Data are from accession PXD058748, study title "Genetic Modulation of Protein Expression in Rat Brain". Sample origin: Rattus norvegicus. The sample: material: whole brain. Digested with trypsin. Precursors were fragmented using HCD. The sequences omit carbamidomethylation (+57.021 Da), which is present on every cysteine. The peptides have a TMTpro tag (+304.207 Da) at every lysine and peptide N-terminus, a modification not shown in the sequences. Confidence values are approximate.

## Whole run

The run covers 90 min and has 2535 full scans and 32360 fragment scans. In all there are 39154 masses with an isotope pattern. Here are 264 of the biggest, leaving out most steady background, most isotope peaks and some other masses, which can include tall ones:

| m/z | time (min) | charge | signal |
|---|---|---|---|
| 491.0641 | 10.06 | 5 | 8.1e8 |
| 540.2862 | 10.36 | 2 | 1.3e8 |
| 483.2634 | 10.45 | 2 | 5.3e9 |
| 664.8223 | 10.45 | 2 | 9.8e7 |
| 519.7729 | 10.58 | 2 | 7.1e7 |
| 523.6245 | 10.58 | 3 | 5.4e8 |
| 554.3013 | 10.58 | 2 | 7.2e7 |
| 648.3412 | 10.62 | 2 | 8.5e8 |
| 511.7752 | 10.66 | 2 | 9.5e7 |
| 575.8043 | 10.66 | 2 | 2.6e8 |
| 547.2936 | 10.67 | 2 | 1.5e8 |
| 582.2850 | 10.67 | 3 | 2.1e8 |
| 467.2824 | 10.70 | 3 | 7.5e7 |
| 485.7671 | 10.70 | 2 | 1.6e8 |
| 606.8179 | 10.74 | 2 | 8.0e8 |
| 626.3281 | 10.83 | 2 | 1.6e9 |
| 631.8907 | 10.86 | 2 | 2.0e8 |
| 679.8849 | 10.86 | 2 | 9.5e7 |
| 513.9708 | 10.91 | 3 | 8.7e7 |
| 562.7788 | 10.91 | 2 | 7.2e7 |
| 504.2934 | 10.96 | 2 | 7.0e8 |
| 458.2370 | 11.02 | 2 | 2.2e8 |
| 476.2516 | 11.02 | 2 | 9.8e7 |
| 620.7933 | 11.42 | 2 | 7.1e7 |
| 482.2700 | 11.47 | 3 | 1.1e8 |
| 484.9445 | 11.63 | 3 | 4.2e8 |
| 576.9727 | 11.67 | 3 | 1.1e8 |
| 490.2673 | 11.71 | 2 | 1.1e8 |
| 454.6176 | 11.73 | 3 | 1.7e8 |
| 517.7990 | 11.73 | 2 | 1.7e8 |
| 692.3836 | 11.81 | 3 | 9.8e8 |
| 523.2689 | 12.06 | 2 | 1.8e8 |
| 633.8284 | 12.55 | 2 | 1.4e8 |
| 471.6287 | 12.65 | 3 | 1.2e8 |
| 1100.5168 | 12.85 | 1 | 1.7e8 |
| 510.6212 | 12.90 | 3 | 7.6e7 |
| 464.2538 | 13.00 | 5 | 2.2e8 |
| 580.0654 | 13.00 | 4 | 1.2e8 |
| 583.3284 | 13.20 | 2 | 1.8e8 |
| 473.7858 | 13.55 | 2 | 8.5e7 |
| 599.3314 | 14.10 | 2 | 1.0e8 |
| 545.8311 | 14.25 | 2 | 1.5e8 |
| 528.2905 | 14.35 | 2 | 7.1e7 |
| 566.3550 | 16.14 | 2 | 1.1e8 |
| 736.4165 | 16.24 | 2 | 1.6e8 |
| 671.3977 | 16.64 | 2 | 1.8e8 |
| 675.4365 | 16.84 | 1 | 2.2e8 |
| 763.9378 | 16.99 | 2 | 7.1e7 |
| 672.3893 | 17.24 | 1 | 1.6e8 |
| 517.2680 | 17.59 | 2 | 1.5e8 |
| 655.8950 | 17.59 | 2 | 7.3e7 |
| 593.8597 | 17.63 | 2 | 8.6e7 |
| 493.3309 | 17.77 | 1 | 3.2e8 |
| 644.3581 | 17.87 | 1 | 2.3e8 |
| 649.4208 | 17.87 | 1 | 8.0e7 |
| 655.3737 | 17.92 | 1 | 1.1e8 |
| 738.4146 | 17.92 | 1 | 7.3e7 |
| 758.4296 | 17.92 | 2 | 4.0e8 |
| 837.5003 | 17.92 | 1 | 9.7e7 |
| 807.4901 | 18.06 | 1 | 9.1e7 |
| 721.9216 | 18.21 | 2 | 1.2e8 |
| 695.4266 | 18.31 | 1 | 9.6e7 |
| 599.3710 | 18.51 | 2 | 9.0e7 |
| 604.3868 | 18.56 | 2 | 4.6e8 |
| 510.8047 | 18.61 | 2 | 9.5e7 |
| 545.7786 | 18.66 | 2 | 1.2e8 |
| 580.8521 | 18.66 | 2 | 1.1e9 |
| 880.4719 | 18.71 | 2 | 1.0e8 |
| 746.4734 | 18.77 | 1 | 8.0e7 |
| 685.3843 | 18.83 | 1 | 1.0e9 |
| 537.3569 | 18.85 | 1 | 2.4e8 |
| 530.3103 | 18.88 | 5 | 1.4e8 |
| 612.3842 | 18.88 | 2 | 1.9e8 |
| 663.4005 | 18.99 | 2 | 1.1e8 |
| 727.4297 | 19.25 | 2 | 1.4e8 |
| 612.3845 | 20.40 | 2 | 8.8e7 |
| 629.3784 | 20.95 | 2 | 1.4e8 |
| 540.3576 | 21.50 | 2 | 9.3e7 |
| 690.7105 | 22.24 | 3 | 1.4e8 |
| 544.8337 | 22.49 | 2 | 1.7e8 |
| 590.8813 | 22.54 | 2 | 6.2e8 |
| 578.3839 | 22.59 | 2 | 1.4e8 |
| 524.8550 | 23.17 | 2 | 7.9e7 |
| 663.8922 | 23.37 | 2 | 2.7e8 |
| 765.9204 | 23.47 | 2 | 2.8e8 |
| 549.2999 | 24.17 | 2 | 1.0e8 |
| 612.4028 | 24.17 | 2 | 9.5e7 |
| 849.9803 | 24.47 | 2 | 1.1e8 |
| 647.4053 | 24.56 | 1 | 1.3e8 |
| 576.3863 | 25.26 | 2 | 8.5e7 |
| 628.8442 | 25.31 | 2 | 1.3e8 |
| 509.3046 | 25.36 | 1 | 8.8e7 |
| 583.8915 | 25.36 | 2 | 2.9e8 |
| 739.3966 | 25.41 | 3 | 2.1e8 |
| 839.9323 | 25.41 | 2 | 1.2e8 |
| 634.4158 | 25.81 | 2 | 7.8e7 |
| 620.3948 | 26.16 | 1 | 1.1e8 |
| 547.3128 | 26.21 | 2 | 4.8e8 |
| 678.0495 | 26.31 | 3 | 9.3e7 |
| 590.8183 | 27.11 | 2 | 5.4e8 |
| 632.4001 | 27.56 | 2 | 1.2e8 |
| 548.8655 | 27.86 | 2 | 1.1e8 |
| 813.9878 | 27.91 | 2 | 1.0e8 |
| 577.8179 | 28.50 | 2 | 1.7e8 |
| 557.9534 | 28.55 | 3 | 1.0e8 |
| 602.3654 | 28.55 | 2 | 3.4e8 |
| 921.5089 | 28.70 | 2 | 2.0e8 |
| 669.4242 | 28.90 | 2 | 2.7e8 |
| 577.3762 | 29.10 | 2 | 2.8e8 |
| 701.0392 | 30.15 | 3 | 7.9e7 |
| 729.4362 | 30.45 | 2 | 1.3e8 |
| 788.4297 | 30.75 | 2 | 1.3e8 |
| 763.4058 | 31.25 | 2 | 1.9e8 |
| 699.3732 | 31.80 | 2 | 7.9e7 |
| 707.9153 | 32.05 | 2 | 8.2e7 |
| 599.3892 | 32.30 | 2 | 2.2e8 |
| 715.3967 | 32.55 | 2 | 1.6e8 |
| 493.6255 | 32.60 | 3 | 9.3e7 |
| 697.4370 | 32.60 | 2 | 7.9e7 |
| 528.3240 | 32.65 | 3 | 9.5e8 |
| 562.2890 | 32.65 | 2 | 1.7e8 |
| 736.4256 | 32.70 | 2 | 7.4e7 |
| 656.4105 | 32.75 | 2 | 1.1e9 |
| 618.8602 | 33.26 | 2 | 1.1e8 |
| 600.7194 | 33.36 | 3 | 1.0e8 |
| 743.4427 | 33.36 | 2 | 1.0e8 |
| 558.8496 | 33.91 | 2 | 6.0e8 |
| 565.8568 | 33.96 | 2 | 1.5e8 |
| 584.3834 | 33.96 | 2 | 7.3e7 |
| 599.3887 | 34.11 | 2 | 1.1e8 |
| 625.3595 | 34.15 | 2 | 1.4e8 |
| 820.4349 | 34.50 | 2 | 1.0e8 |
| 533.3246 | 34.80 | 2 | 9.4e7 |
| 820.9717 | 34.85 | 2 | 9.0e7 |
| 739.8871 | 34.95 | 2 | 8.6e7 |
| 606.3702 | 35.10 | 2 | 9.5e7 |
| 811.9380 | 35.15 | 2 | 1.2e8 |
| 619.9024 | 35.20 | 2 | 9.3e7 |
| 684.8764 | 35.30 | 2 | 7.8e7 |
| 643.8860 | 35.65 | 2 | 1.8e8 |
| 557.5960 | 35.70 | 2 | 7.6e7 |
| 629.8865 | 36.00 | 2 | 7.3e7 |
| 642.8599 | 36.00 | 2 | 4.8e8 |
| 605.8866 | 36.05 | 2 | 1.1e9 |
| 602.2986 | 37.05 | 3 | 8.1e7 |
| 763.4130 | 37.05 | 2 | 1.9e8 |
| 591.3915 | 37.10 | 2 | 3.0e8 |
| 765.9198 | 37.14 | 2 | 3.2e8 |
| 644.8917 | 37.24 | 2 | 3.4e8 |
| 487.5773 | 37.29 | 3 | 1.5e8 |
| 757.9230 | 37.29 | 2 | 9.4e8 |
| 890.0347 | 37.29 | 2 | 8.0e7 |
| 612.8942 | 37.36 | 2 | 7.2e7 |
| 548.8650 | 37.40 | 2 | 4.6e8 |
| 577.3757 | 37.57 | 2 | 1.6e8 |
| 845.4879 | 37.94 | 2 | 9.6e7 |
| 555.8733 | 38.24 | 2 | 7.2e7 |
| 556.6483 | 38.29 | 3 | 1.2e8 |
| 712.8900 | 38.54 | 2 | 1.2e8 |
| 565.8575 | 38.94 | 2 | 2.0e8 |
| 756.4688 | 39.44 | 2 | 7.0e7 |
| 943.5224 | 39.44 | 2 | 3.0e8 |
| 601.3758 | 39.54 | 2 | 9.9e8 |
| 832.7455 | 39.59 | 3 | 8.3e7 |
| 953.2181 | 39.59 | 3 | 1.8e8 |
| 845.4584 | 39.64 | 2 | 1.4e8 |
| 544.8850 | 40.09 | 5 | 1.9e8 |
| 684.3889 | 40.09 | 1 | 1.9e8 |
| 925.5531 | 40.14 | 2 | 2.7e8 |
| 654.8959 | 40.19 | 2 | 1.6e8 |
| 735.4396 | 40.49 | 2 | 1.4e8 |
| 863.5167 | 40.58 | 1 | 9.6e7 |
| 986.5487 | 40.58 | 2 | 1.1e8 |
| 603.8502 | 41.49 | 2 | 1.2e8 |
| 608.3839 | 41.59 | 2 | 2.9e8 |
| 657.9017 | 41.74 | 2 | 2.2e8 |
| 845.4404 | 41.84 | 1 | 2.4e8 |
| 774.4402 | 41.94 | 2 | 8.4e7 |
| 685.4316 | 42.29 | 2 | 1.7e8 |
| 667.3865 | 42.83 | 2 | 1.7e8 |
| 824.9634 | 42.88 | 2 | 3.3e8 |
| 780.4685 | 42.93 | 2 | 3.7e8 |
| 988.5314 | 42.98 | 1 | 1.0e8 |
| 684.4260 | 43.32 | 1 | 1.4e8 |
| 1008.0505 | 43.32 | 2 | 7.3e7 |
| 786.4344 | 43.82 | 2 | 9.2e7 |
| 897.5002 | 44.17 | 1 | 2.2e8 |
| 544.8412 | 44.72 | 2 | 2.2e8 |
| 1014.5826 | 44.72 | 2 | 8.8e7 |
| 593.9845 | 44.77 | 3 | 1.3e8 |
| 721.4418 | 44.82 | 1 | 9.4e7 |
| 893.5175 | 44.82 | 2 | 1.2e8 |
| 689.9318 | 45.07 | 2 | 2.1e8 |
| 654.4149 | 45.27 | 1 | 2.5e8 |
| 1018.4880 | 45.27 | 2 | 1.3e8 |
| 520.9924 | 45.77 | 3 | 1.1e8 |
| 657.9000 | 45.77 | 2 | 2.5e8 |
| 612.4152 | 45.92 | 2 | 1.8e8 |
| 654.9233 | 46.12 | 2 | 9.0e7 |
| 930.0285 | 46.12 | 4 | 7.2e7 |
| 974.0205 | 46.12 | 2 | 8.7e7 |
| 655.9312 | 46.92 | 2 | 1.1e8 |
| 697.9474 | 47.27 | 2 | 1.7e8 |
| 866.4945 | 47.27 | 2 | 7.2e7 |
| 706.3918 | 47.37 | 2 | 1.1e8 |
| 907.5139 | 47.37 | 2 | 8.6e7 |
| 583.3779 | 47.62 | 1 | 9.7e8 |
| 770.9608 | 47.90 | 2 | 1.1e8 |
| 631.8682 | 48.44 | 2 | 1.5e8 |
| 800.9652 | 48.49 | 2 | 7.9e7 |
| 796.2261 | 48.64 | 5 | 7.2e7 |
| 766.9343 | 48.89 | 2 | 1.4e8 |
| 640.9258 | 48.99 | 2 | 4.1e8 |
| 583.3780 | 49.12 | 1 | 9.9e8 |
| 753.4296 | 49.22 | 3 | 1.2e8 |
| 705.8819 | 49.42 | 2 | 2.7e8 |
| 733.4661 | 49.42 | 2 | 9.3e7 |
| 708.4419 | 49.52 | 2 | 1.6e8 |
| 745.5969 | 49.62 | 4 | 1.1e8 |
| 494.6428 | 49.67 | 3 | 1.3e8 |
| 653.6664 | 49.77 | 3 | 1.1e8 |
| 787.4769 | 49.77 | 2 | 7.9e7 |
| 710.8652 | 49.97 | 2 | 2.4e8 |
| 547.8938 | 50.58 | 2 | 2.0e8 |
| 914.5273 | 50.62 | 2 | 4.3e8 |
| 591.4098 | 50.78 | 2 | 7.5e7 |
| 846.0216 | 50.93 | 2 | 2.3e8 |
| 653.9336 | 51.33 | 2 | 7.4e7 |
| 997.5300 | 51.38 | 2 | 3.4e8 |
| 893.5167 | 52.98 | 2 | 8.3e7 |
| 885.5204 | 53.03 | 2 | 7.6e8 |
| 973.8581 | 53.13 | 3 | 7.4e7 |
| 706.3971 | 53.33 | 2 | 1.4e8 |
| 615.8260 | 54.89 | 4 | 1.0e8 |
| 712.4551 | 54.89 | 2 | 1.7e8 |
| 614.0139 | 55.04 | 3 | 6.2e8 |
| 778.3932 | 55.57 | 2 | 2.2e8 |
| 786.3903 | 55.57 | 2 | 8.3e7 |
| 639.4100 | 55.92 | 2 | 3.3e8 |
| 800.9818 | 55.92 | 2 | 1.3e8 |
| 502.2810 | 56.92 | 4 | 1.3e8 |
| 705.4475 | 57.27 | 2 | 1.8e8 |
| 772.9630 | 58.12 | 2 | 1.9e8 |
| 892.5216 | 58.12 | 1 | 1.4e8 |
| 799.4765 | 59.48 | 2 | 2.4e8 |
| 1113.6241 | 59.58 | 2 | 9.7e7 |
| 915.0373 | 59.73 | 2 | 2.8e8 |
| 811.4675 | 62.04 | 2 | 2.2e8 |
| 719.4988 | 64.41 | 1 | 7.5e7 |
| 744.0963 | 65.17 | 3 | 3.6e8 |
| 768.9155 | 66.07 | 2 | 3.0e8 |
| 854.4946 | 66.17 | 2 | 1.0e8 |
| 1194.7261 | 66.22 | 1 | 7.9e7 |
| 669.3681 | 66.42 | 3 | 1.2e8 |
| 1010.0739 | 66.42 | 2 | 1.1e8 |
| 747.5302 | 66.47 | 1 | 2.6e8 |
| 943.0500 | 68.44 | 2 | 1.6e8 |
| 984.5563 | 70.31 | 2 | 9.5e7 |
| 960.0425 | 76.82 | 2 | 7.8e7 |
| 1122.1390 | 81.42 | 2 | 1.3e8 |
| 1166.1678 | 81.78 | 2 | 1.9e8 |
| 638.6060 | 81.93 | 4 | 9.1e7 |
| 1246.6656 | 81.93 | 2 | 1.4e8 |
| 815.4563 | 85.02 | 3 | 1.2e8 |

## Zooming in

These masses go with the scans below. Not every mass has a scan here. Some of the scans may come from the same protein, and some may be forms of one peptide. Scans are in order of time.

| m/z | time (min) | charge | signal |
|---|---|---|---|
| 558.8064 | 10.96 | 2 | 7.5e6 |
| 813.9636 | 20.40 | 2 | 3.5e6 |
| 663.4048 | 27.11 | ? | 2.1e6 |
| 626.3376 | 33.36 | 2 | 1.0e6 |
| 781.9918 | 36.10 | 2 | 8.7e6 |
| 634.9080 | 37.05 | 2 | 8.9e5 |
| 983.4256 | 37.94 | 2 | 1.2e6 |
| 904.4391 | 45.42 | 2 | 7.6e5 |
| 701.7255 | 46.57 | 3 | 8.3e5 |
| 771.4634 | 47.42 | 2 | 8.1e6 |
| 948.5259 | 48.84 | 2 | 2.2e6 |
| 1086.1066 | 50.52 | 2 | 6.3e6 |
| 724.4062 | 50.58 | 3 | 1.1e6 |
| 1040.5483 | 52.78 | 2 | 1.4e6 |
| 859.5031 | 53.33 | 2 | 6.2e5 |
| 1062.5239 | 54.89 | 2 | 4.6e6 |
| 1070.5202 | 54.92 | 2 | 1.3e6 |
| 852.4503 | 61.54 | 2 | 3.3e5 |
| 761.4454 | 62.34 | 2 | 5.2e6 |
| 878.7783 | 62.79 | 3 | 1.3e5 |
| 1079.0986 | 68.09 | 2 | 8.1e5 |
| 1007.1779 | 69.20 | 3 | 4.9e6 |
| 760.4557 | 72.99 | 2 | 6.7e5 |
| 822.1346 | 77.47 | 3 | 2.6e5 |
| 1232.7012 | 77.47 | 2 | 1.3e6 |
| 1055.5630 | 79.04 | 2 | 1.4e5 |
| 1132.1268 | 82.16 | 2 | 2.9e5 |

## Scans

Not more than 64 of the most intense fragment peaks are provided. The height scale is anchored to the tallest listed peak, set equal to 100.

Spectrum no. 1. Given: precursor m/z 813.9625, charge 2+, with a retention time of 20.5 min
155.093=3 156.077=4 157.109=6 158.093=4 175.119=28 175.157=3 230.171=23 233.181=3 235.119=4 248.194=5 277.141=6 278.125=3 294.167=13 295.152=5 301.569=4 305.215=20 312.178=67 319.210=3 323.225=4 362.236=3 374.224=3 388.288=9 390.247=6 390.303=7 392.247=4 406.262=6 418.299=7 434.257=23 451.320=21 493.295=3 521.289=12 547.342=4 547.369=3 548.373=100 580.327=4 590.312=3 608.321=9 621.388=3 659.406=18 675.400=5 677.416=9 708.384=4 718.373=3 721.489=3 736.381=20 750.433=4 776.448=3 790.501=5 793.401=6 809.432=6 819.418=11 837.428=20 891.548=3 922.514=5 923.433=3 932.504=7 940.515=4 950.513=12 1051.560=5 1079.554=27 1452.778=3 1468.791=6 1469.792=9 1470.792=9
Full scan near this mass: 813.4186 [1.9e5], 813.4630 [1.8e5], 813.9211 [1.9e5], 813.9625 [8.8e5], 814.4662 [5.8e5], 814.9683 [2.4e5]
Candidate: ESSQTIEPK (prob. 0.99)
Annotation: 305.215 -> cleaved tag | 406.262 -> a1 | 434.257 -> b1 | 451.320 -> y1 | 493.295 -> a2 | 521.289 -> b2 | 548.373 -> y2 | 580.327 -> a3 | 590.312 -> b3-H2O | 608.321 -> b3 | 659.406 -> y3-H2O | 677.416 -> y3 | 708.384 -> a4 | 718.373 -> b4-H2O | 736.381 -> b4 | 790.501 -> y4 | 809.432 -> a5 | 819.418 -> b5-H2O | 837.428 -> b5 | 891.548 -> y5 | 922.514 -> a6 | 932.504 -> b6-H2O | 950.513 -> b6 | 1051.560 -> a7 | 1079.554 -> b7

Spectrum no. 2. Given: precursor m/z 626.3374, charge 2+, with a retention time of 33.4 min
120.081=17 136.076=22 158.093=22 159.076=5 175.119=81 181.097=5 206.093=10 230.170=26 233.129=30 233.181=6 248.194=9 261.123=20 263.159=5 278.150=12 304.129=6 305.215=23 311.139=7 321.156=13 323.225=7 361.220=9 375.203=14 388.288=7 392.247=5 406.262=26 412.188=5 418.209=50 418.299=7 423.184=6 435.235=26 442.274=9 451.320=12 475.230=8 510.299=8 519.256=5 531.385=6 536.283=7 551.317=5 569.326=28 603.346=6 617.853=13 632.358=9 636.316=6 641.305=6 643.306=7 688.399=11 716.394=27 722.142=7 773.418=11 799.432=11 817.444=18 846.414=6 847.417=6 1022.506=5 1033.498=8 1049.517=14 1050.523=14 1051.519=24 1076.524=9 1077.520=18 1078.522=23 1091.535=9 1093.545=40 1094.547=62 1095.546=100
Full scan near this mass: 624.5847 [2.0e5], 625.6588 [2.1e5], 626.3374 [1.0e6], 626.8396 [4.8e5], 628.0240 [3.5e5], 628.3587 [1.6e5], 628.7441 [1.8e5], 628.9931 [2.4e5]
Candidate: TYFTPYR (prob. 0.98)
Annotation: 120.081 -> Imm-F | 136.076 -> Imm-Y | 158.093 -> y1-NH3 | 175.119 -> y1 | 305.215 -> cleaved tag | 321.156 -> y2-NH3 | 406.262 -> b1 | 412.188 -> int. YFT | 418.209 -> y3-NH3 | 435.235 -> y3 | 519.256 -> y4-NH3 | 536.283 -> y4 | 551.317 -> b2-H2O | 569.326 -> b2 | 688.399 -> a3 | 716.394 -> b3 | 799.432 -> b4-H2O | 817.444 -> b4 | 846.414 -> y6 | 847.417 -> y6 M+1

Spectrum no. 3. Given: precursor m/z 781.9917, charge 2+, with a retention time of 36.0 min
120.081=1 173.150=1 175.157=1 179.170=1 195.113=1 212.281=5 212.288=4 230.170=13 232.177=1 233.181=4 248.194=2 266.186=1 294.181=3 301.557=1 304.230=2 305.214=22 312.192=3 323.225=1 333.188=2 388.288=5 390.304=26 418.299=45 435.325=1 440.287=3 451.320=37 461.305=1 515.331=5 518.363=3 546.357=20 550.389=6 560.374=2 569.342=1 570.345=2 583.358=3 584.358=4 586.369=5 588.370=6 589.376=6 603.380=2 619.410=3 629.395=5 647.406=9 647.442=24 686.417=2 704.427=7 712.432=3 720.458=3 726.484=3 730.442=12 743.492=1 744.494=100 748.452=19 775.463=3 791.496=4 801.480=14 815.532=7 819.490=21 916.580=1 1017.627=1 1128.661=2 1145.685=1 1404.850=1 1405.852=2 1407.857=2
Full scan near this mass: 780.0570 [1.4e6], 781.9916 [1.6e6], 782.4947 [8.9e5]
Candidate: IQTTAPPVK (prob. 0.99)
Annotation: 195.113 -> int. PP | 294.181 -> int. PPV | 305.214 -> cleaved tag | 390.304 -> a1 | 418.299 -> b1 | 451.320 -> y1 | 518.363 -> a2 | 546.357 -> b2 | 550.389 -> y2 | 619.410 -> a3 | 629.395 -> b3-H2O | 647.406 -> b3 | 647.442 -> y3 | 720.458 -> a4 | 726.484 -> y4-H2O | 730.442 -> b4-H2O | 744.494 -> y4 | 748.452 -> b4 | 791.496 -> a5 | 801.480 -> b5-H2O | 815.532 -> y5 | 819.490 -> b5 | 916.580 -> y6 | 1017.627 -> y7 | 1128.661 -> y8-NH3 | 1145.685 -> y8

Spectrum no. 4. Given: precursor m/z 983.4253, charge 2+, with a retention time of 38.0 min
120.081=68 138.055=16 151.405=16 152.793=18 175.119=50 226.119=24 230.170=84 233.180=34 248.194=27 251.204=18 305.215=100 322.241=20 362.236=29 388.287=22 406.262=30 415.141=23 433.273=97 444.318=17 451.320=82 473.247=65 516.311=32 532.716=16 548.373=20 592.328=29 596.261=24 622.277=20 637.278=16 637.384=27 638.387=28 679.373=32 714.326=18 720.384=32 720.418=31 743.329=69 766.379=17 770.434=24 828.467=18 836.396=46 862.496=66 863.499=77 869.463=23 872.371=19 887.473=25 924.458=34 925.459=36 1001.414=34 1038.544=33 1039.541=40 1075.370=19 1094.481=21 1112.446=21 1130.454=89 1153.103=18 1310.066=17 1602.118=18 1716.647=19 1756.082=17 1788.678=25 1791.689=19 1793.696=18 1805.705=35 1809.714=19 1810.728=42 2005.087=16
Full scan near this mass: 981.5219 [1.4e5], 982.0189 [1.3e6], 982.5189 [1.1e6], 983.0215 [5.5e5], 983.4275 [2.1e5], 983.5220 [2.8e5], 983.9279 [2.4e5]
Candidate: TGEEDEEEFFCNR (prob. 0.99)
Annotation: 120.081 -> Imm-F | 175.119 -> y1 | 305.215 -> cleaved tag | 406.262 -> b1 | 592.328 -> b3 | 596.261 -> y4 | 743.329 -> y5 | 836.396 -> b5 | 872.371 -> y6 | 1001.414 -> y7 | 1094.481 -> b7 | 1112.446 -> y8-H2O | 1130.454 -> y8

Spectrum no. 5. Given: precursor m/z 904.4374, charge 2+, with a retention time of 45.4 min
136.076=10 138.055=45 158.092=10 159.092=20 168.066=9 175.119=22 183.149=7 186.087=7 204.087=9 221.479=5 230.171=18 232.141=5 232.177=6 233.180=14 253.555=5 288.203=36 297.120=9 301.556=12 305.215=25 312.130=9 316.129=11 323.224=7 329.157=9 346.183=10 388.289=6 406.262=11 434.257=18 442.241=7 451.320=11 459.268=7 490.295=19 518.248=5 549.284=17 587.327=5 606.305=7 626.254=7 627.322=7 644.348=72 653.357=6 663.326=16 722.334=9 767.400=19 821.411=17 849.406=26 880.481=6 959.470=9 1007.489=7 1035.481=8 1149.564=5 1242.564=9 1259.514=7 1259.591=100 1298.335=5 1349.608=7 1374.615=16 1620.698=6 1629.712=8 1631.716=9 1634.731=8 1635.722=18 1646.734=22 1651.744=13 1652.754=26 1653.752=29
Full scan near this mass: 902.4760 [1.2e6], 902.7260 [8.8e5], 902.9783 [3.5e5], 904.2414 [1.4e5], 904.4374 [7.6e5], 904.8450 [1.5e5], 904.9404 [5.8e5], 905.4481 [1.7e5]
Candidate: EDGGWWEGQINGR (prob. 0.99)
Annotation: 158.092 -> y1-NH3 | 159.092 -> Imm-W | 175.119 -> y1 | 186.087 -> int. GQ | 232.141 -> y2 | 305.215 -> cleaved tag | 316.129 -> int. WE | 329.157 -> y3-NH3 | 346.183 -> y3 | 406.262 -> a1 | 434.257 -> b1 | 442.241 -> y4-NH3 | 459.268 -> y4 | 549.284 -> b2 | 587.327 -> y5 | 606.305 -> b3 | 627.322 -> y6-NH3 | 644.348 -> y6 | 663.326 -> b4 | 821.411 -> a5 | 849.406 -> b5 | 959.470 -> y8 | 1007.489 -> a6 | 1035.481 -> b6 | 1242.564 -> y11-NH3 | 1259.591 -> y11 | 1349.608 -> b9 | 1374.615 -> y12

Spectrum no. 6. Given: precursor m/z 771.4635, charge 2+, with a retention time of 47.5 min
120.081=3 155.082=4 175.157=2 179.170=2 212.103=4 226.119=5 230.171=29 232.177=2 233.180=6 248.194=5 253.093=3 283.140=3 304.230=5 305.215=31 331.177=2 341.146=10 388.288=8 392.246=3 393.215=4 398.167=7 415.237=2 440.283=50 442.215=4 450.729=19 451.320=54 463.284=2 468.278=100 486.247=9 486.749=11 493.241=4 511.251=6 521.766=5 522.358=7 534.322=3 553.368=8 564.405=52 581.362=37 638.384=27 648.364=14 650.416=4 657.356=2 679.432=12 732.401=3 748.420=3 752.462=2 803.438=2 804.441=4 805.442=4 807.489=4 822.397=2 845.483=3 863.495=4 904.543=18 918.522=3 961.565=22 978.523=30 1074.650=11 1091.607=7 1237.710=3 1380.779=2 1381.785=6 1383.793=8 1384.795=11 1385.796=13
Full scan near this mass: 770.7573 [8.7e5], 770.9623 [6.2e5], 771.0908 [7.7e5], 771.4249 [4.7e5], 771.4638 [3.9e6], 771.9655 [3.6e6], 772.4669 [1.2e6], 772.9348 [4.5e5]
Candidate: YLGPQDLK (prob. 0.99)
Annotation: 155.082 -> int. GP | 226.119 -> int. PQ | 283.140 -> int. GPQ | 305.215 -> cleaved tag | 341.146 -> int. PQD | 398.167 -> int. GPQD | 440.283 -> a1 | 451.320 -> y1 | 468.278 -> b1 | 553.368 -> a2 | 564.405 -> y2 | 581.362 -> b2 | 638.384 -> b3 | 679.432 -> y3 | 807.489 -> y4 | 845.483 -> b5-H2O | 863.495 -> b5 | 904.543 -> y5 | 961.565 -> y6 | 978.523 -> b6 | 1074.650 -> y7 | 1091.607 -> b7

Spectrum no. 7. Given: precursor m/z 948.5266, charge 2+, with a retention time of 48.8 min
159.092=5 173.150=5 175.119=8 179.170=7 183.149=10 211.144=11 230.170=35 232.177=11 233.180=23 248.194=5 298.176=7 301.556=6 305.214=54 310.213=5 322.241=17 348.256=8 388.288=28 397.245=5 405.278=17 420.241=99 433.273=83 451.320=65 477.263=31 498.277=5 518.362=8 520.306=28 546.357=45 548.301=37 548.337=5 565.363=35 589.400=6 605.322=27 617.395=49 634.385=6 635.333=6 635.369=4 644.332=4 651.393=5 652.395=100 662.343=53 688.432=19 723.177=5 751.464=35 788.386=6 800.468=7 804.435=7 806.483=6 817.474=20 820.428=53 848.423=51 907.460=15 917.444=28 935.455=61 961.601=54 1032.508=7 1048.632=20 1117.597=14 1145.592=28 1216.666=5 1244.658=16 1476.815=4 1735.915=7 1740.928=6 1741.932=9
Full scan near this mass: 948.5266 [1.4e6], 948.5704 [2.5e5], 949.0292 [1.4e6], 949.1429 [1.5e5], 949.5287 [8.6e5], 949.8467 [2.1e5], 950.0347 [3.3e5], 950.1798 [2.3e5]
Candidate: DGAGGWSPLVSNK (prob. 0.99)
Annotation: 159.092 -> Imm-W | 183.149 -> int. PL-CO | 211.144 -> int. PL | 298.176 -> int. SPL | 305.214 -> cleaved tag | 310.213 -> int. PLV | 397.245 -> int. SPLV | 420.241 -> b1 | 451.320 -> y1 | 477.263 -> b2 | 520.306 -> a3 | 548.301 -> b3 | 548.337 -> y2-NH3 | 565.363 -> y2 | 605.322 -> b4 | 634.385 -> y3-H2O | 635.369 -> y3-NH3 | 644.332 -> b5-H2O | 652.395 -> y3 | 662.343 -> b5 | 751.464 -> y4 | 820.428 -> a6 | 848.423 -> b6 | 907.460 -> a7 | 917.444 -> b7-H2O | 935.455 -> b7 | 961.601 -> y6 | 1032.508 -> b8 | 1048.632 -> y7 | 1117.597 -> a9 | 1145.592 -> b9 | 1216.666 -> a10 | 1244.658 -> b10 | 1476.815 -> y12

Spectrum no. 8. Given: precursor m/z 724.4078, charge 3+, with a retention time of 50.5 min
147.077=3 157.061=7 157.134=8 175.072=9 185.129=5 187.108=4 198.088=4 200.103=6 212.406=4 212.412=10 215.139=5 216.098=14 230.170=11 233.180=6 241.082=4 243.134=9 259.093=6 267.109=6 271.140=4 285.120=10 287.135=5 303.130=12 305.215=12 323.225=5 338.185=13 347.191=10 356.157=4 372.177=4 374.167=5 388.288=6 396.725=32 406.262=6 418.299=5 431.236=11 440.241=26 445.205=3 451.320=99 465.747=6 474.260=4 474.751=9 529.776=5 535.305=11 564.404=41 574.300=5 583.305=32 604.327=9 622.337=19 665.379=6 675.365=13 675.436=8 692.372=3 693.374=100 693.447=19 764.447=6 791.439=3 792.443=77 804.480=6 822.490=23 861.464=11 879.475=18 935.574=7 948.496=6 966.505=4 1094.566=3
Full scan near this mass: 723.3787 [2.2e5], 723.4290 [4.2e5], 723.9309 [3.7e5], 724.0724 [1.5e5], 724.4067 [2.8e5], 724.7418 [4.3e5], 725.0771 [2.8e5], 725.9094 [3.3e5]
Candidate: TESAVSSQAAIEELK (prob. 0.99)
Annotation: 147.077 -> int. SS-CO | 157.061 -> int. SS-H2O | 157.134 -> int. AI-CO | 175.072 -> int. SS | 185.129 -> int. AI | 187.108 -> int. VS | 198.088 -> int. SQ-H2O | 200.103 -> int. QA | 215.139 -> int. IE-CO | 216.098 -> int. SQ | 241.082 -> int. EE-H2O | 243.134 -> int. IE | 259.093 -> int. EE | 271.140 -> int. QAA | 285.120 -> int. SSQ-H2O | 287.135 -> int. SQA | 303.130 -> int. SSQ | 305.215 -> cleaved tag | 372.177 -> int. IEE | 374.167 -> int. SSQA | 406.262 -> b1 | 451.320 -> y1 | 535.305 -> b2 | 564.404 -> y2 | 604.327 -> b3-H2O | 622.337 -> b3 | 665.379 -> a4 | 675.365 -> b4-H2O | 675.436 -> y3-H2O | 693.374 -> b4 | 693.447 -> y3 | 764.447 -> a5 | 792.443 -> b5 | 804.480 -> y4-H2O | 822.490 -> y4 | 861.464 -> b6-H2O | 879.475 -> b6 | 935.574 -> y5 | 948.496 -> b7-H2O | 966.505 -> b7 | 1094.566 -> b8

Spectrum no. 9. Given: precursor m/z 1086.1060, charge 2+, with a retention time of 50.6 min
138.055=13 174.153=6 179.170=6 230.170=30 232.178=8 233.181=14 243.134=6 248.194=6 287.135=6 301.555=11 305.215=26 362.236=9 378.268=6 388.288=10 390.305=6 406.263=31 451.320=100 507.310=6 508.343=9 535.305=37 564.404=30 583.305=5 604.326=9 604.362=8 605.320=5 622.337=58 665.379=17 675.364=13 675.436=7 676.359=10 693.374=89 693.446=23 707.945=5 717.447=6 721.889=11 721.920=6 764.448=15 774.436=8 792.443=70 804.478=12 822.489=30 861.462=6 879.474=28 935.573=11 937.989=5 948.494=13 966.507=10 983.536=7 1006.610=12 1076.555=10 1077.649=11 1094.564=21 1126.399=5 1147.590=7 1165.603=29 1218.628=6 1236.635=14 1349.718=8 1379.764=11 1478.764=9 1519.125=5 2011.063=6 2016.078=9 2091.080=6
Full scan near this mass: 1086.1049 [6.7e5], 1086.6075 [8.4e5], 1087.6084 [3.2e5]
Same neutral mass as scan 8, in a different charge state and at about the same time. The peaks in common include scan 8's b6, b7, b8, y1, y2, y3, y4 and y5.
Candidate: TESAVSSQAAIEELK (prob. 0.99)
Annotation: 243.134 -> int. IE | 287.135 -> int. SQA | 305.215 -> cleaved tag | 378.268 -> a1 | 406.263 -> b1 | 451.320 -> y1 | 507.310 -> a2 | 535.305 -> b2 | 564.404 -> y2 | 604.326 -> b3-H2O | 622.337 -> b3 | 665.379 -> a4 | 675.364 -> b4-H2O | 675.436 -> y3-H2O | 693.374 -> b4 | 693.446 -> y3 | 764.448 -> a5 | 774.436 -> b5-H2O | 792.443 -> b5 | 804.478 -> y4-H2O | 822.489 -> y4 | 861.462 -> b6-H2O | 879.474 -> b6 | 935.573 -> y5 | 948.494 -> b7-H2O | 966.507 -> b7 | 1006.610 -> y6 | 1076.555 -> b8-H2O | 1077.649 -> y7 | 1094.564 -> b8 | 1147.590 -> b9-H2O | 1165.603 -> b9 | 1218.628 -> b10-H2O | 1236.635 -> b10 | 1349.718 -> b11 | 1379.764 -> y10 | 1478.764 -> b12

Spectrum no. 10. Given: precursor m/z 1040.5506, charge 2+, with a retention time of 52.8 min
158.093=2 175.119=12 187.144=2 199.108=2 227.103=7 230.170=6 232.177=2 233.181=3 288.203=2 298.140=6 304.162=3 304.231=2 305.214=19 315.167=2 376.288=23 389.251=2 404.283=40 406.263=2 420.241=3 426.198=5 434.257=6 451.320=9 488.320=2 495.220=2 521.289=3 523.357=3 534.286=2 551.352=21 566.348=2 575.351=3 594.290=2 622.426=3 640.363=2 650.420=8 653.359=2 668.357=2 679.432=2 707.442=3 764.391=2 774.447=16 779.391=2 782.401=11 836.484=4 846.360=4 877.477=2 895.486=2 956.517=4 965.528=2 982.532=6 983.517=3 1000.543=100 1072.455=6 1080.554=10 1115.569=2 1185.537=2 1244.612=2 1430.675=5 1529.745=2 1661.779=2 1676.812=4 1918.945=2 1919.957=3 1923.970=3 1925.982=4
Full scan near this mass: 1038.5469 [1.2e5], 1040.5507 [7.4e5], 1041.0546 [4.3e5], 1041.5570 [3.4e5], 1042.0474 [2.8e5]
Candidate: VFVGEEDPEAQSVTLR (prob. 0.99)
Annotation: 158.093 -> y1-NH3 | 175.119 -> y1 | 199.108 -> int. PE-CO | 227.103 -> int. PE | 288.203 -> y2 | 298.140 -> int. PEA | 305.214 -> cleaved tag | 315.167 -> int. QSV | 376.288 -> a1 | 389.251 -> y3 | 404.283 -> b1 | 426.198 -> int. PEAQ | 488.320 -> y4 | 523.357 -> a2 | 551.352 -> b2 | 575.351 -> y5 | 622.426 -> a3 | 650.420 -> b3 | 707.442 -> b4 | 774.447 -> y7 | 836.484 -> b5 | 965.528 -> b6 | 982.532 -> y9-H2O | 983.517 -> y9-NH3 | 1000.543 -> y9 | 1080.554 -> b7 | 1115.569 -> y10 | 1244.612 -> y11 | 1430.675 -> y13 | 1529.745 -> y14 | 1676.812 -> y15

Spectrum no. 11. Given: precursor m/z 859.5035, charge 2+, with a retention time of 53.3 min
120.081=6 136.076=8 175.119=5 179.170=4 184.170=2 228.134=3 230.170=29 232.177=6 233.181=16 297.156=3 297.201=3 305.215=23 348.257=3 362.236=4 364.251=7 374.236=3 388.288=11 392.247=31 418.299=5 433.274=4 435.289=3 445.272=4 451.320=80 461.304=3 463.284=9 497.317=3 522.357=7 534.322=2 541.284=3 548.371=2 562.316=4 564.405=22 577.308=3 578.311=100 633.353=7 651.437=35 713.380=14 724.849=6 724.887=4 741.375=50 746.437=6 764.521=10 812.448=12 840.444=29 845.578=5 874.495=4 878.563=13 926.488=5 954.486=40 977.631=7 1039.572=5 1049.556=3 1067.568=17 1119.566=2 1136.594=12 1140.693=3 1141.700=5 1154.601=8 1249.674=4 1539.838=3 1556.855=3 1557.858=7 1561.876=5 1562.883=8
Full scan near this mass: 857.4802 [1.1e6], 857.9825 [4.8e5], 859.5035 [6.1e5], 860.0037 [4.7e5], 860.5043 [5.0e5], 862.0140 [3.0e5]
Candidate: SADYVNLSLK (prob. 0.99)
Annotation: 136.076 -> Imm-Y | 228.134 -> int. NL | 305.215 -> cleaved tag | 364.251 -> a1 | 392.247 -> b1 | 435.289 -> a2 | 445.272 -> b2-H2O | 451.320 -> y1 | 463.284 -> b2 | 564.405 -> y2 | 578.311 -> b3 | 651.437 -> y3 | 713.380 -> a4 | 741.375 -> b4 | 764.521 -> y4 | 812.448 -> a5 | 840.444 -> b5 | 878.563 -> y5 | 926.488 -> a6 | 954.486 -> b6 | 977.631 -> y6 | 1039.572 -> a7 | 1049.556 -> b7-H2O | 1067.568 -> b7 | 1136.594 -> b8-H2O | 1140.693 -> y7 | 1154.601 -> b8 | 1249.674 -> b9-H2O

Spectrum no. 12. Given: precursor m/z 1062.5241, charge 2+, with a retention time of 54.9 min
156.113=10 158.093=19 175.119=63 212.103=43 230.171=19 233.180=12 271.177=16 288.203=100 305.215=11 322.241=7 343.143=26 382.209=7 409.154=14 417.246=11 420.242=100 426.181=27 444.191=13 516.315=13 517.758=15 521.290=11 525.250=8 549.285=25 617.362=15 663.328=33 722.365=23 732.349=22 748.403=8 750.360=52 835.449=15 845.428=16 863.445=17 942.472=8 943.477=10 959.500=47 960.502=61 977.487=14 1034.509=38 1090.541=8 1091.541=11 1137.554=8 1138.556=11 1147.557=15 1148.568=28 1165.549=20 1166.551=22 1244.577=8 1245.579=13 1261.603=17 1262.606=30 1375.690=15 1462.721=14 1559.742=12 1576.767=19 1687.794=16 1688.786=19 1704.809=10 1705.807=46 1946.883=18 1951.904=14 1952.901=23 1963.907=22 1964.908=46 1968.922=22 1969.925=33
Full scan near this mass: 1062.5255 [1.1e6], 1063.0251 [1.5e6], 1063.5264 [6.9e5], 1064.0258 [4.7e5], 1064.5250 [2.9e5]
Candidate: DENSINGMPNMTVELR (prob. 0.99)
Annotation: 158.093 -> y1-NH3 | 175.119 -> y1 | 212.103 -> int. PN | 271.177 -> y2-NH3 | 288.203 -> y2 | 305.215 -> cleaved tag | 343.143 -> int. MPN | 417.246 -> y3 | 420.242 -> b1 | 444.191 -> int. PNMT | 516.315 -> y4 | 521.290 -> a2 | 549.285 -> b2 | 617.362 -> y5 | 663.328 -> b3 | 722.365 -> y13-H2O^2+ | 732.349 -> b4-H2O | 748.403 -> y6 | 750.360 -> b4 | 835.449 -> a5 | 845.428 -> b5-H2O | 863.445 -> b5 | 942.472 -> y8-NH3 | 959.500 -> y8 | 977.487 -> b6 | 1034.509 -> b7 | 1090.541 -> y9 | 1137.554 -> a8 | 1138.556 -> a8 M+1 | 1147.557 -> y10 | 1165.549 -> b8 | 1166.551 -> b8 M+1 | 1245.579 -> b9-NH3 | 1261.603 -> y11 | 1262.606 -> b9 | 1687.794 -> y15-NH3 | 1688.786 -> y15-NH3 M+1 | 1704.809 -> y15

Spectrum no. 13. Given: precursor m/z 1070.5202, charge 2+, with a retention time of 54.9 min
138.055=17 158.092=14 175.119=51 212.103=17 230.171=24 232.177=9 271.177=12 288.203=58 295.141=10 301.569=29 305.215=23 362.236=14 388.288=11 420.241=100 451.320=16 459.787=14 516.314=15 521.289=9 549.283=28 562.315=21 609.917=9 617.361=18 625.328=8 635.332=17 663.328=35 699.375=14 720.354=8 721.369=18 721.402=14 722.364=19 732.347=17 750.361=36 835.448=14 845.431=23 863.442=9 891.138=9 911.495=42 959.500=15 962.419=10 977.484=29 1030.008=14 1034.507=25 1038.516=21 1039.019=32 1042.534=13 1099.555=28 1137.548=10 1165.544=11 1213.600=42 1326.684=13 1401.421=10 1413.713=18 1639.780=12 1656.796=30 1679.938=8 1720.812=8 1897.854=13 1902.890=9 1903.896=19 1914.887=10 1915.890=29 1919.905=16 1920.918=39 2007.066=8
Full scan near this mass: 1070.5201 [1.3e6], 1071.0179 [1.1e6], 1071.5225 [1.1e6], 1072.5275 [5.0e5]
Relative to scan 12, this peptide measures about 15.99 Da heavier. The peaks in common include that scan's b5, b6, b7, y1, y2, y4, y5 and y8. Moved by the same mass: that scan's y15 to 1720.812.
Candidate: DENSINGM[+15.9949]PNMTVELR (prob. 0.75); DENSINGMPNM[+15.9949]TVELR (prob. 0.20)
These differ only in where the modification sits.
Annotation, assuming the first: 158.092 -> y1-NH3 | 175.119 -> y1 | 212.103 -> int. PN | 271.177 -> y2-NH3 | 288.203 -> y2 | 305.215 -> cleaved tag | 420.241 -> b1 | 516.314 -> y4 | 521.289 -> a2 | 549.283 -> b2 | 617.361 -> y5 | 635.332 -> a3 | 663.328 -> b3 | 722.364 -> a4 | 732.347 -> b4-H2O | 750.361 -> b4 | 835.448 -> a5 | 845.431 -> b5-H2O | 863.442 -> b5 | 959.500 -> y8 | 977.484 -> b6 | 1034.507 -> b7 | 1038.516 -> p-CH4SO^2+ | 1039.019 -> p-CH4SO^2+ M+1 | 1042.534 -> y9-CH4SO | 1099.555 -> y10-CH4SO | 1213.600 -> y11-CH4SO | 1326.684 -> y12-CH4SO | 1413.713 -> y13-CH4SO | 1656.796 -> y15-CH4SO | 1720.812 -> y15

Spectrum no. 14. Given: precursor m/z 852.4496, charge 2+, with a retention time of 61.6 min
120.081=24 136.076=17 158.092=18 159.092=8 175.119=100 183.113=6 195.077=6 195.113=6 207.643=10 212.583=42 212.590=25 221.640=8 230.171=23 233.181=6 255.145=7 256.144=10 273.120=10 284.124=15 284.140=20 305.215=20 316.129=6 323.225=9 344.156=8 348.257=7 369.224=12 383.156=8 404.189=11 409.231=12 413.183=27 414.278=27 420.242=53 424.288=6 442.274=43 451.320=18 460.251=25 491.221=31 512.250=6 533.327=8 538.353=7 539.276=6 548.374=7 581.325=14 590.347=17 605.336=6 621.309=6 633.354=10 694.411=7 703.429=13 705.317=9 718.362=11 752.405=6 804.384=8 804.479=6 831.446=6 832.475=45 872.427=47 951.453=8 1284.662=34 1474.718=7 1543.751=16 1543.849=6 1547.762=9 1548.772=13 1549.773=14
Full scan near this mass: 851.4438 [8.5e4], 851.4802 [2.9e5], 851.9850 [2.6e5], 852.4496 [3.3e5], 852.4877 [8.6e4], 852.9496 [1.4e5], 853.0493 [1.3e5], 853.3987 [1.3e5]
Candidate: DLGLEPWEVADR (prob. 0.90)
Annotation: 158.092 -> y1-NH3 | 159.092 -> Imm-W | 175.119 -> y1 | 273.120 -> y2-NH3 | 305.215 -> cleaved tag | 344.156 -> y3-NH3 | 413.183 -> int. EPW | 420.242 -> b1 | 460.251 -> y4 | 512.250 -> int. PWEV | 533.327 -> b2 | 590.347 -> b3 | 703.429 -> b4 | 804.479 -> a5 | 832.475 -> b5 | 872.427 -> y7 | 1284.662 -> y11

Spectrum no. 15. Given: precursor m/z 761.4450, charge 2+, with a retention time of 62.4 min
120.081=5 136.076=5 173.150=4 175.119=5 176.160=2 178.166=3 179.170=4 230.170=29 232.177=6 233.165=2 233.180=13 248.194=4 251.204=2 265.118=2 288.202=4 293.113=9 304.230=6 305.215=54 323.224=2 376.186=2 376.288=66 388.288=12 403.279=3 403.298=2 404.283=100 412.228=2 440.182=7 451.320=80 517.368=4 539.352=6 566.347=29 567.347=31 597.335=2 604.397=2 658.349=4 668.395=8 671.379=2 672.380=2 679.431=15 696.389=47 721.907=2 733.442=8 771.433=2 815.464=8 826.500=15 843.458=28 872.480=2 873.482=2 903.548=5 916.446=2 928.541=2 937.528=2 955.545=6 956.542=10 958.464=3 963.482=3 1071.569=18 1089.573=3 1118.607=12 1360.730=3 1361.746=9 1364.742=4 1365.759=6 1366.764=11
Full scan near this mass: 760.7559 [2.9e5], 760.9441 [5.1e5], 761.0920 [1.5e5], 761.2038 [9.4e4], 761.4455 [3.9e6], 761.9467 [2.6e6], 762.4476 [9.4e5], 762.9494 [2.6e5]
Candidate: VYEFLDK (prob. 0.99)
Annotation: 120.081 -> Imm-F | 136.076 -> Imm-Y | 265.118 -> int. YE-CO | 293.113 -> int. YE | 305.215 -> cleaved tag | 376.186 -> int. FLD | 376.288 -> a1 | 404.283 -> b1 | 440.182 -> int. YEF | 451.320 -> y1 | 539.352 -> a2 | 566.347 -> y2 | 567.347 -> b2 | 668.395 -> a3 | 679.431 -> y3 | 696.389 -> b3 | 815.464 -> a4 | 826.500 -> y4 | 843.458 -> b4 | 928.541 -> a5 | 937.528 -> y5-H2O | 955.545 -> y5 | 956.542 -> b5 | 1071.569 -> b6 | 1118.607 -> y6

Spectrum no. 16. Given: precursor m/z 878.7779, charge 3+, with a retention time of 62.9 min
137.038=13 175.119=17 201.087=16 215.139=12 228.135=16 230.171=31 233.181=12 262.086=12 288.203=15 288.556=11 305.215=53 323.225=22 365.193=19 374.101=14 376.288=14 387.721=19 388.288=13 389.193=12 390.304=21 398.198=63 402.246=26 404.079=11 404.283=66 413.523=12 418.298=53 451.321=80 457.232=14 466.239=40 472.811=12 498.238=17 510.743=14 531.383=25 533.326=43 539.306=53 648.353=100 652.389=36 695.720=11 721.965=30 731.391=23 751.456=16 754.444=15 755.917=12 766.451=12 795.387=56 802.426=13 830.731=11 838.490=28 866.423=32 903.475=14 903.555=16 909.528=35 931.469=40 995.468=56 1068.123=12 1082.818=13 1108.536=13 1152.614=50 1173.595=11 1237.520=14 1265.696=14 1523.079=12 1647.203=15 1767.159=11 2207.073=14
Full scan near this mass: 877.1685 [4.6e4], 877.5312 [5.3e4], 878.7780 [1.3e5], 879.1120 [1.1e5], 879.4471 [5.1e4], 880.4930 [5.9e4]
Candidate: VEDM[+15.9949]AELTCLNEASVLHNLR (prob. 0.99)
Annotation: 175.119 -> y1 | 201.087 -> int. AE | 215.139 -> int. LT | 228.135 -> int. LN | 262.086 -> int. TC | 288.203 -> y2 | 305.215 -> cleaved tag | 365.193 -> int. LHN | 376.288 -> a1 | 402.246 -> y3 | 404.283 -> b1 | 533.326 -> b2 | 539.306 -> y4 | 648.353 -> b3 | 652.389 -> y5 | 731.391 -> b4-CH4SO | 751.456 -> y6 | 795.387 -> b4 | 802.426 -> b5-CH4SO | 838.490 -> y7 | 866.423 -> b5 | 909.528 -> y8 | 931.469 -> b6-CH4SO | 995.468 -> b6 | 1152.614 -> y10 | 1265.696 -> y11

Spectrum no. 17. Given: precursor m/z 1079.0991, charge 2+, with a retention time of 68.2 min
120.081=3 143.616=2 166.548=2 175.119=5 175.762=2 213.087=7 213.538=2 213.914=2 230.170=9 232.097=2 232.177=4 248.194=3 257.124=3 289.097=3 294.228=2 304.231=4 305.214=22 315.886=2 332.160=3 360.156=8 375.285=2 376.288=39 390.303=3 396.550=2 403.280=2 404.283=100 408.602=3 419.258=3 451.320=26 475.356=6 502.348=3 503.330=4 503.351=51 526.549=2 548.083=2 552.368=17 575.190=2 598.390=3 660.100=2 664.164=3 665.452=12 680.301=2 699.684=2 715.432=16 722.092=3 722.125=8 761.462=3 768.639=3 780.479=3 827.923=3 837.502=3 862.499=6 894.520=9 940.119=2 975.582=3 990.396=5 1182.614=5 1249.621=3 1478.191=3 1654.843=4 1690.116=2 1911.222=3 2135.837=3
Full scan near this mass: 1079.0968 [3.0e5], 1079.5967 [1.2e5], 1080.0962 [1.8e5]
Candidate: VVPDFICQGGDITK (prob. 0.99)
Annotation: 120.081 -> Imm-F | 213.087 -> int. PD | 289.097 -> int. CQ | 305.214 -> cleaved tag | 360.156 -> int. PDF | 376.288 -> a1 | 404.283 -> b1 | 451.320 -> y1 | 475.356 -> a2 | 503.351 -> b2 | 552.368 -> y2 | 665.452 -> y3 | 715.432 -> b4 | 780.479 -> y4 | 827.923 -> y12^2+ | 837.502 -> y5 | 862.499 -> b5 | 894.520 -> y6 | 975.582 -> b6 | 1182.614 -> y8 | 1654.843 -> y12

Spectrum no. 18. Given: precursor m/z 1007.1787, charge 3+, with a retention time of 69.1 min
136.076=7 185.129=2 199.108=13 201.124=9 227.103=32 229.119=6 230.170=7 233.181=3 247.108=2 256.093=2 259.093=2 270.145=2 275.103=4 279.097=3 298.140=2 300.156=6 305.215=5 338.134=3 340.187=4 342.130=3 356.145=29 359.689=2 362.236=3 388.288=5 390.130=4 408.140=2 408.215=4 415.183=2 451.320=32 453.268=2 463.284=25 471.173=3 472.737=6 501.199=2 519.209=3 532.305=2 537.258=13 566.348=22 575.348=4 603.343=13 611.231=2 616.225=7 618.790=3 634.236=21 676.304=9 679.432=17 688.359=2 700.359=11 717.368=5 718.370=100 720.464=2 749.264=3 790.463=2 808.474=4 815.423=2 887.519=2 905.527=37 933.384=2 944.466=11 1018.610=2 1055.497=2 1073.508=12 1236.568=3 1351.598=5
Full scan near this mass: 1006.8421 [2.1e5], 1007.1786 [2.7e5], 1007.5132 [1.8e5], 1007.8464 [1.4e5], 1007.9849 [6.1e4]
Candidate: GM[+15.9949]SADPEEYDLADLSSLPEIDK (prob. 0.90)
Annotation: 136.076 -> Imm-Y | 300.156 -> int. DLA | 305.215 -> cleaved tag | 338.134 -> int. PEE-H2O | 340.187 -> int. LPE | 342.130 -> int. DPE | 356.145 -> int. PEE | 362.236 -> b1 | 390.130 -> int. EYD-H2O | 408.140 -> int. EYD | 415.183 -> int. DLAD | 451.320 -> y1 | 453.268 -> y5^2+ | 471.173 -> int. DPEE | 519.209 -> int. PEEY | 532.305 -> b3-CH4SO | 566.348 -> y2 | 603.343 -> b4-CH4SO | 634.236 -> int. PEEYD | 679.432 -> y3 | 718.370 -> b5-CH4SO | 790.463 -> y4-H2O | 808.474 -> y4 | 815.423 -> b6-CH4SO | 887.519 -> y5-H2O | 905.527 -> y5 | 944.466 -> b7-CH4SO | 1018.610 -> y6 | 1073.508 -> b8-CH4SO | 1236.568 -> b9-CH4SO | 1351.598 -> b10-CH4SO

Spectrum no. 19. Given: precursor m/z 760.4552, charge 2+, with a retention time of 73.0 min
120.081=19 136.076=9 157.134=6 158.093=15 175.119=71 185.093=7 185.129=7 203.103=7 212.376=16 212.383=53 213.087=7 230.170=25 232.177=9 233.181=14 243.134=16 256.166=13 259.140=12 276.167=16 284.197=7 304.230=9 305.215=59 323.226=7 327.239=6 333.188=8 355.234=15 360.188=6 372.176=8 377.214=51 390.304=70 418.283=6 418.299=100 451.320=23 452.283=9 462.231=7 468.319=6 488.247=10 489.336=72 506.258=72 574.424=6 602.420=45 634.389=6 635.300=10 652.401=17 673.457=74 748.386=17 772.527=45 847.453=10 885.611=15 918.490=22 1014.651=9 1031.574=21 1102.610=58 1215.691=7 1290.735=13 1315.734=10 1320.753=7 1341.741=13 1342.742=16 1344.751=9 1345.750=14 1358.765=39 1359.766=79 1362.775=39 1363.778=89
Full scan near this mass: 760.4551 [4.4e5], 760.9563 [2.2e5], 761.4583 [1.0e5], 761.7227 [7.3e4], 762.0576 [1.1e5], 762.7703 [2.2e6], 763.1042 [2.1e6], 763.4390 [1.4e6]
Candidate: IAIAVLEETTR (prob. 0.99)
Annotation: 157.134 -> int. AI-CO | 158.093 -> y1-NH3 | 175.119 -> y1 | 185.093 -> int. TT-H2O | 185.129 -> int. AI | 203.103 -> int. TT | 243.134 -> int. LE | 256.166 -> int. AIA | 259.140 -> y2-NH3 | 276.167 -> y2 | 284.197 -> int. IAV | 305.215 -> cleaved tag | 355.234 -> int. AIAV | 360.188 -> y3-NH3 | 372.176 -> int. LEE | 377.214 -> y3 | 390.304 -> a1 | 418.299 -> b1 | 488.247 -> y4-H2O | 489.336 -> b2 | 506.258 -> y4 | 574.424 -> a3 | 602.420 -> b3 | 635.300 -> y5 | 673.457 -> b4 | 748.386 -> y6 | 772.527 -> b5 | 847.453 -> y7 | 885.611 -> b6 | 918.490 -> y8 | 1014.651 -> b7 | 1031.574 -> y9 | 1102.610 -> y10

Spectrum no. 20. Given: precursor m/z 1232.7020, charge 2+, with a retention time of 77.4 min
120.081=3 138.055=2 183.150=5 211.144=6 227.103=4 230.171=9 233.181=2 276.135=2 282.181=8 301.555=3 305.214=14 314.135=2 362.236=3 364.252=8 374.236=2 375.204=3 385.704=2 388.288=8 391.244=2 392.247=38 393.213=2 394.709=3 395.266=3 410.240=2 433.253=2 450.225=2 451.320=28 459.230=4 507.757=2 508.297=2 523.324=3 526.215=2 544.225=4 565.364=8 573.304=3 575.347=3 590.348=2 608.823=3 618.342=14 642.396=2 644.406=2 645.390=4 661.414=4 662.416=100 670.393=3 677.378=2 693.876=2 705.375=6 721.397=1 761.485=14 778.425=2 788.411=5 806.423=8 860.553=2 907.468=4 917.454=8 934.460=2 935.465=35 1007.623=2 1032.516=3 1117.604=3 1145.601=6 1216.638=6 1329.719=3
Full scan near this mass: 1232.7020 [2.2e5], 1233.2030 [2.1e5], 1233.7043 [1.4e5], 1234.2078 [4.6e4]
Candidate: SPESTEPLALGAFVVPNK (prob. 0.99)
Annotation: 120.081 -> Imm-F | 183.150 -> int. PL-CO | 211.144 -> int. PL | 227.103 -> int. PE | 276.135 -> int. GAF | 282.181 -> int. PLA | 305.214 -> cleaved tag | 314.135 -> int. PES | 364.252 -> a1 | 375.204 -> int. GAFV | 392.247 -> b1 | 395.266 -> int. PLAL | 410.240 -> int. VVPN | 451.320 -> y1 | 523.324 -> int. PLALGA | 544.225 -> int. PESTE | 565.364 -> y2 | 590.348 -> a3 | 618.342 -> b3 | 644.406 -> y3-H2O | 645.390 -> y3-NH3 | 662.416 -> y3 | 677.378 -> a4 | 705.375 -> b4 | 761.485 -> y4 | 778.425 -> a5 | 788.411 -> b5-H2O | 806.423 -> b5 | 860.553 -> y5 | 907.468 -> a6 | 917.454 -> b6-H2O | 935.465 -> b6 | 1007.623 -> y6 | 1032.516 -> b7 | 1117.604 -> a8 | 1145.601 -> b8 | 1216.638 -> b9 | 1329.719 -> b10

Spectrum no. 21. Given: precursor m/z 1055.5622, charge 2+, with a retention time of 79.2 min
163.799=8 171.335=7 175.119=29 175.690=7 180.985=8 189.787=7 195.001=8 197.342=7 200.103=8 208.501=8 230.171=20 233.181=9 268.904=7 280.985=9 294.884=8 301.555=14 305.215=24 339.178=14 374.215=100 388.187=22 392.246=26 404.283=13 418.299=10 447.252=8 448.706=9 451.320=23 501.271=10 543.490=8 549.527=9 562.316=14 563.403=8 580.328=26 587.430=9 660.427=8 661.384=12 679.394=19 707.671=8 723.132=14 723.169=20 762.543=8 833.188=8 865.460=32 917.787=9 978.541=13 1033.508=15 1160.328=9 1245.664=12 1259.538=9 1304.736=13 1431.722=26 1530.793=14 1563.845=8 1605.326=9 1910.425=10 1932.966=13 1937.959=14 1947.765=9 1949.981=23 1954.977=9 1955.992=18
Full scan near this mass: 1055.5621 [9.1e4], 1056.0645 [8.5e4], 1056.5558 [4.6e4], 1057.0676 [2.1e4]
Candidate: SSTVGEIVNLMSVDAQR (prob. 0.99)
Annotation: 175.119 -> y1 | 200.103 -> int. AQ | 305.215 -> cleaved tag | 374.215 -> y3 | 392.246 -> b1 | 562.316 -> b3-H2O | 580.328 -> b3 | 661.384 -> b4-H2O | 679.394 -> b4 | 865.460 -> b6 | 978.541 -> b7 | 1033.508 -> y9 | 1245.664 -> y11 | 1304.736 -> b10 | 1431.722 -> y13 | 1530.793 -> y14

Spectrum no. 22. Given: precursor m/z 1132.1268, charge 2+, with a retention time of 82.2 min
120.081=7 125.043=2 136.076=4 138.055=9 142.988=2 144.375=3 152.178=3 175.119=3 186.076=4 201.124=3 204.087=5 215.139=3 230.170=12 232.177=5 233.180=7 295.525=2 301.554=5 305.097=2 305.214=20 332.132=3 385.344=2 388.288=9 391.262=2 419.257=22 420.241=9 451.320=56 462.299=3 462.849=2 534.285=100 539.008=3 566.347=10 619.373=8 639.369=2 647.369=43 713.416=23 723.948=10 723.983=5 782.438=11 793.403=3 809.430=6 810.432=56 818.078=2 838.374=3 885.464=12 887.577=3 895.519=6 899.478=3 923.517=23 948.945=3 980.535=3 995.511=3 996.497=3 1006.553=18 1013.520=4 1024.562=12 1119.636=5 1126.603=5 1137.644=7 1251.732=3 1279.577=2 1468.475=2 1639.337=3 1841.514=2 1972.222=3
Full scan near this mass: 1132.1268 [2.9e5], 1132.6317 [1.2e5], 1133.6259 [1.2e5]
Candidate: NDIYITLLQGDFDK (prob. 0.99)
Annotation: 120.081 -> Imm-F | 136.076 -> Imm-Y | 215.139 -> int. IT | 305.214 -> cleaved tag | 391.262 -> a1 | 419.257 -> b1 | 451.320 -> y1 | 534.285 -> b2 | 566.347 -> y2 | 619.373 -> a3 | 647.369 -> b3 | 713.416 -> y3 | 782.438 -> a4 | 793.403 -> b4-NH3 | 810.432 -> b4 | 885.464 -> y5 | 895.519 -> a5 | 923.517 -> b5 | 995.511 -> y6-H2O | 996.497 -> y6-NH3 | 1006.553 -> b6-H2O | 1013.520 -> y6 | 1024.562 -> b6 | 1119.636 -> b7-H2O | 1126.603 -> y7 | 1137.644 -> b7

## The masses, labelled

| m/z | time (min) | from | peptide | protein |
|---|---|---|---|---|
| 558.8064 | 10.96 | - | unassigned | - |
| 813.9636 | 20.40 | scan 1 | ESSQTIEPK | Synj1 |
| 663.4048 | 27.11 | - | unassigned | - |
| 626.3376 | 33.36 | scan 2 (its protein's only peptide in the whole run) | TYFTPYR | Lynx1 (rests on one peptide) |
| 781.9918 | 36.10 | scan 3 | IQTTAPPVK | Por |
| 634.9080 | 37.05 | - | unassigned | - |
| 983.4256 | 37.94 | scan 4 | TGEEDEEEFFCNR | Ranbp2 |
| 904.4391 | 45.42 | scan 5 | EDGGWWEGQINGR | Sh3kbp1 |
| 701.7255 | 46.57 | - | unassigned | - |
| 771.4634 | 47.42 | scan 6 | YLGPQDLK | Ank3 |
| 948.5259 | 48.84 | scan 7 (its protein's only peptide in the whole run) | DGAGGWSPLVSNK | Cntnap4 (rests on one peptide) |
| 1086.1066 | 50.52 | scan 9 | TESAVSSQAAIEELK | Sh3kbp1 |
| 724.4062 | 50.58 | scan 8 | TESAVSSQAAIEELK | Sh3kbp1 |
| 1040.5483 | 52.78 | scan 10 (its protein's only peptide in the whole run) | VFVGEEDPEAQSVTLR | Fermt3 (rests on one peptide) |
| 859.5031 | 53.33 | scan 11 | SADYVNLSLK | Nrxn2 |
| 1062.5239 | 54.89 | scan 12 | DENSINGMPNMTVELR | Agl |
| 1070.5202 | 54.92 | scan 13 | DENSINGM[+15.9949]PNMTVELR (site uncertain) | Agl |
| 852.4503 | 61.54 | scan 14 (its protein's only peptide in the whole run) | DLGLEPWEVADR | a variant or close relative of Pcdhga5 (rests on one peptide) |
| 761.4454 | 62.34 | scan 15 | VYEFLDK | Psmd3 |
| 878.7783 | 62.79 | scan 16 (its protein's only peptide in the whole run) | VEDM[+15.9949]AELTCLNEASVLHNLR | Myh11 (rests on one peptide) |
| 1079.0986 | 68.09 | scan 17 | VVPDFICQGGDITK | Ranbp2 |
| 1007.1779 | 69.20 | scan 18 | GM[+15.9949]SADPEEYDLADLSSLPEIDK | Por |
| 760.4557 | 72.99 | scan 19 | IAIAVLEETTR | Ranbp2 |
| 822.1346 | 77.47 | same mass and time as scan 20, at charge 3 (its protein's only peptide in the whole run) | SPESTEPLALGAFVVPNK | Exog (rests on one peptide) |
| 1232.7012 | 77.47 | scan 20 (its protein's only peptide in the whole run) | SPESTEPLALGAFVVPNK | Exog (rests on one peptide) |
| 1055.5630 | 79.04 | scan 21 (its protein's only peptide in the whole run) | SSTVGEIVNLMSVDAQR | Abcc1 (rests on one peptide) |
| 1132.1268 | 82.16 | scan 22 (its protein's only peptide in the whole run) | NDIYITLLQGDFDK | Dock2 (rests on one peptide) |

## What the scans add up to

- Scans 3 and 18: 2 peptides of NADPH--cytochrome P450 reductase (Por, P00388). These scans cover residues 57-65 and 109-130 of its 678 residues.
- Scans 4, 17 and 19: 3 peptides of E3 SUMO-protein ligase RanBP2 (Ranbp2, A0A8I5YC36). These scans cover residues 1180-1192, 2342-2352 and 3006-3019 of its 3114 residues.
- Scans 5, 8 and 9: 2 peptides of SH3 domain-containing kinase-binding protein 1 (Sh3kbp1, Q925Q9). These scans cover residues 32-44 and 643-657 of its 709 residues.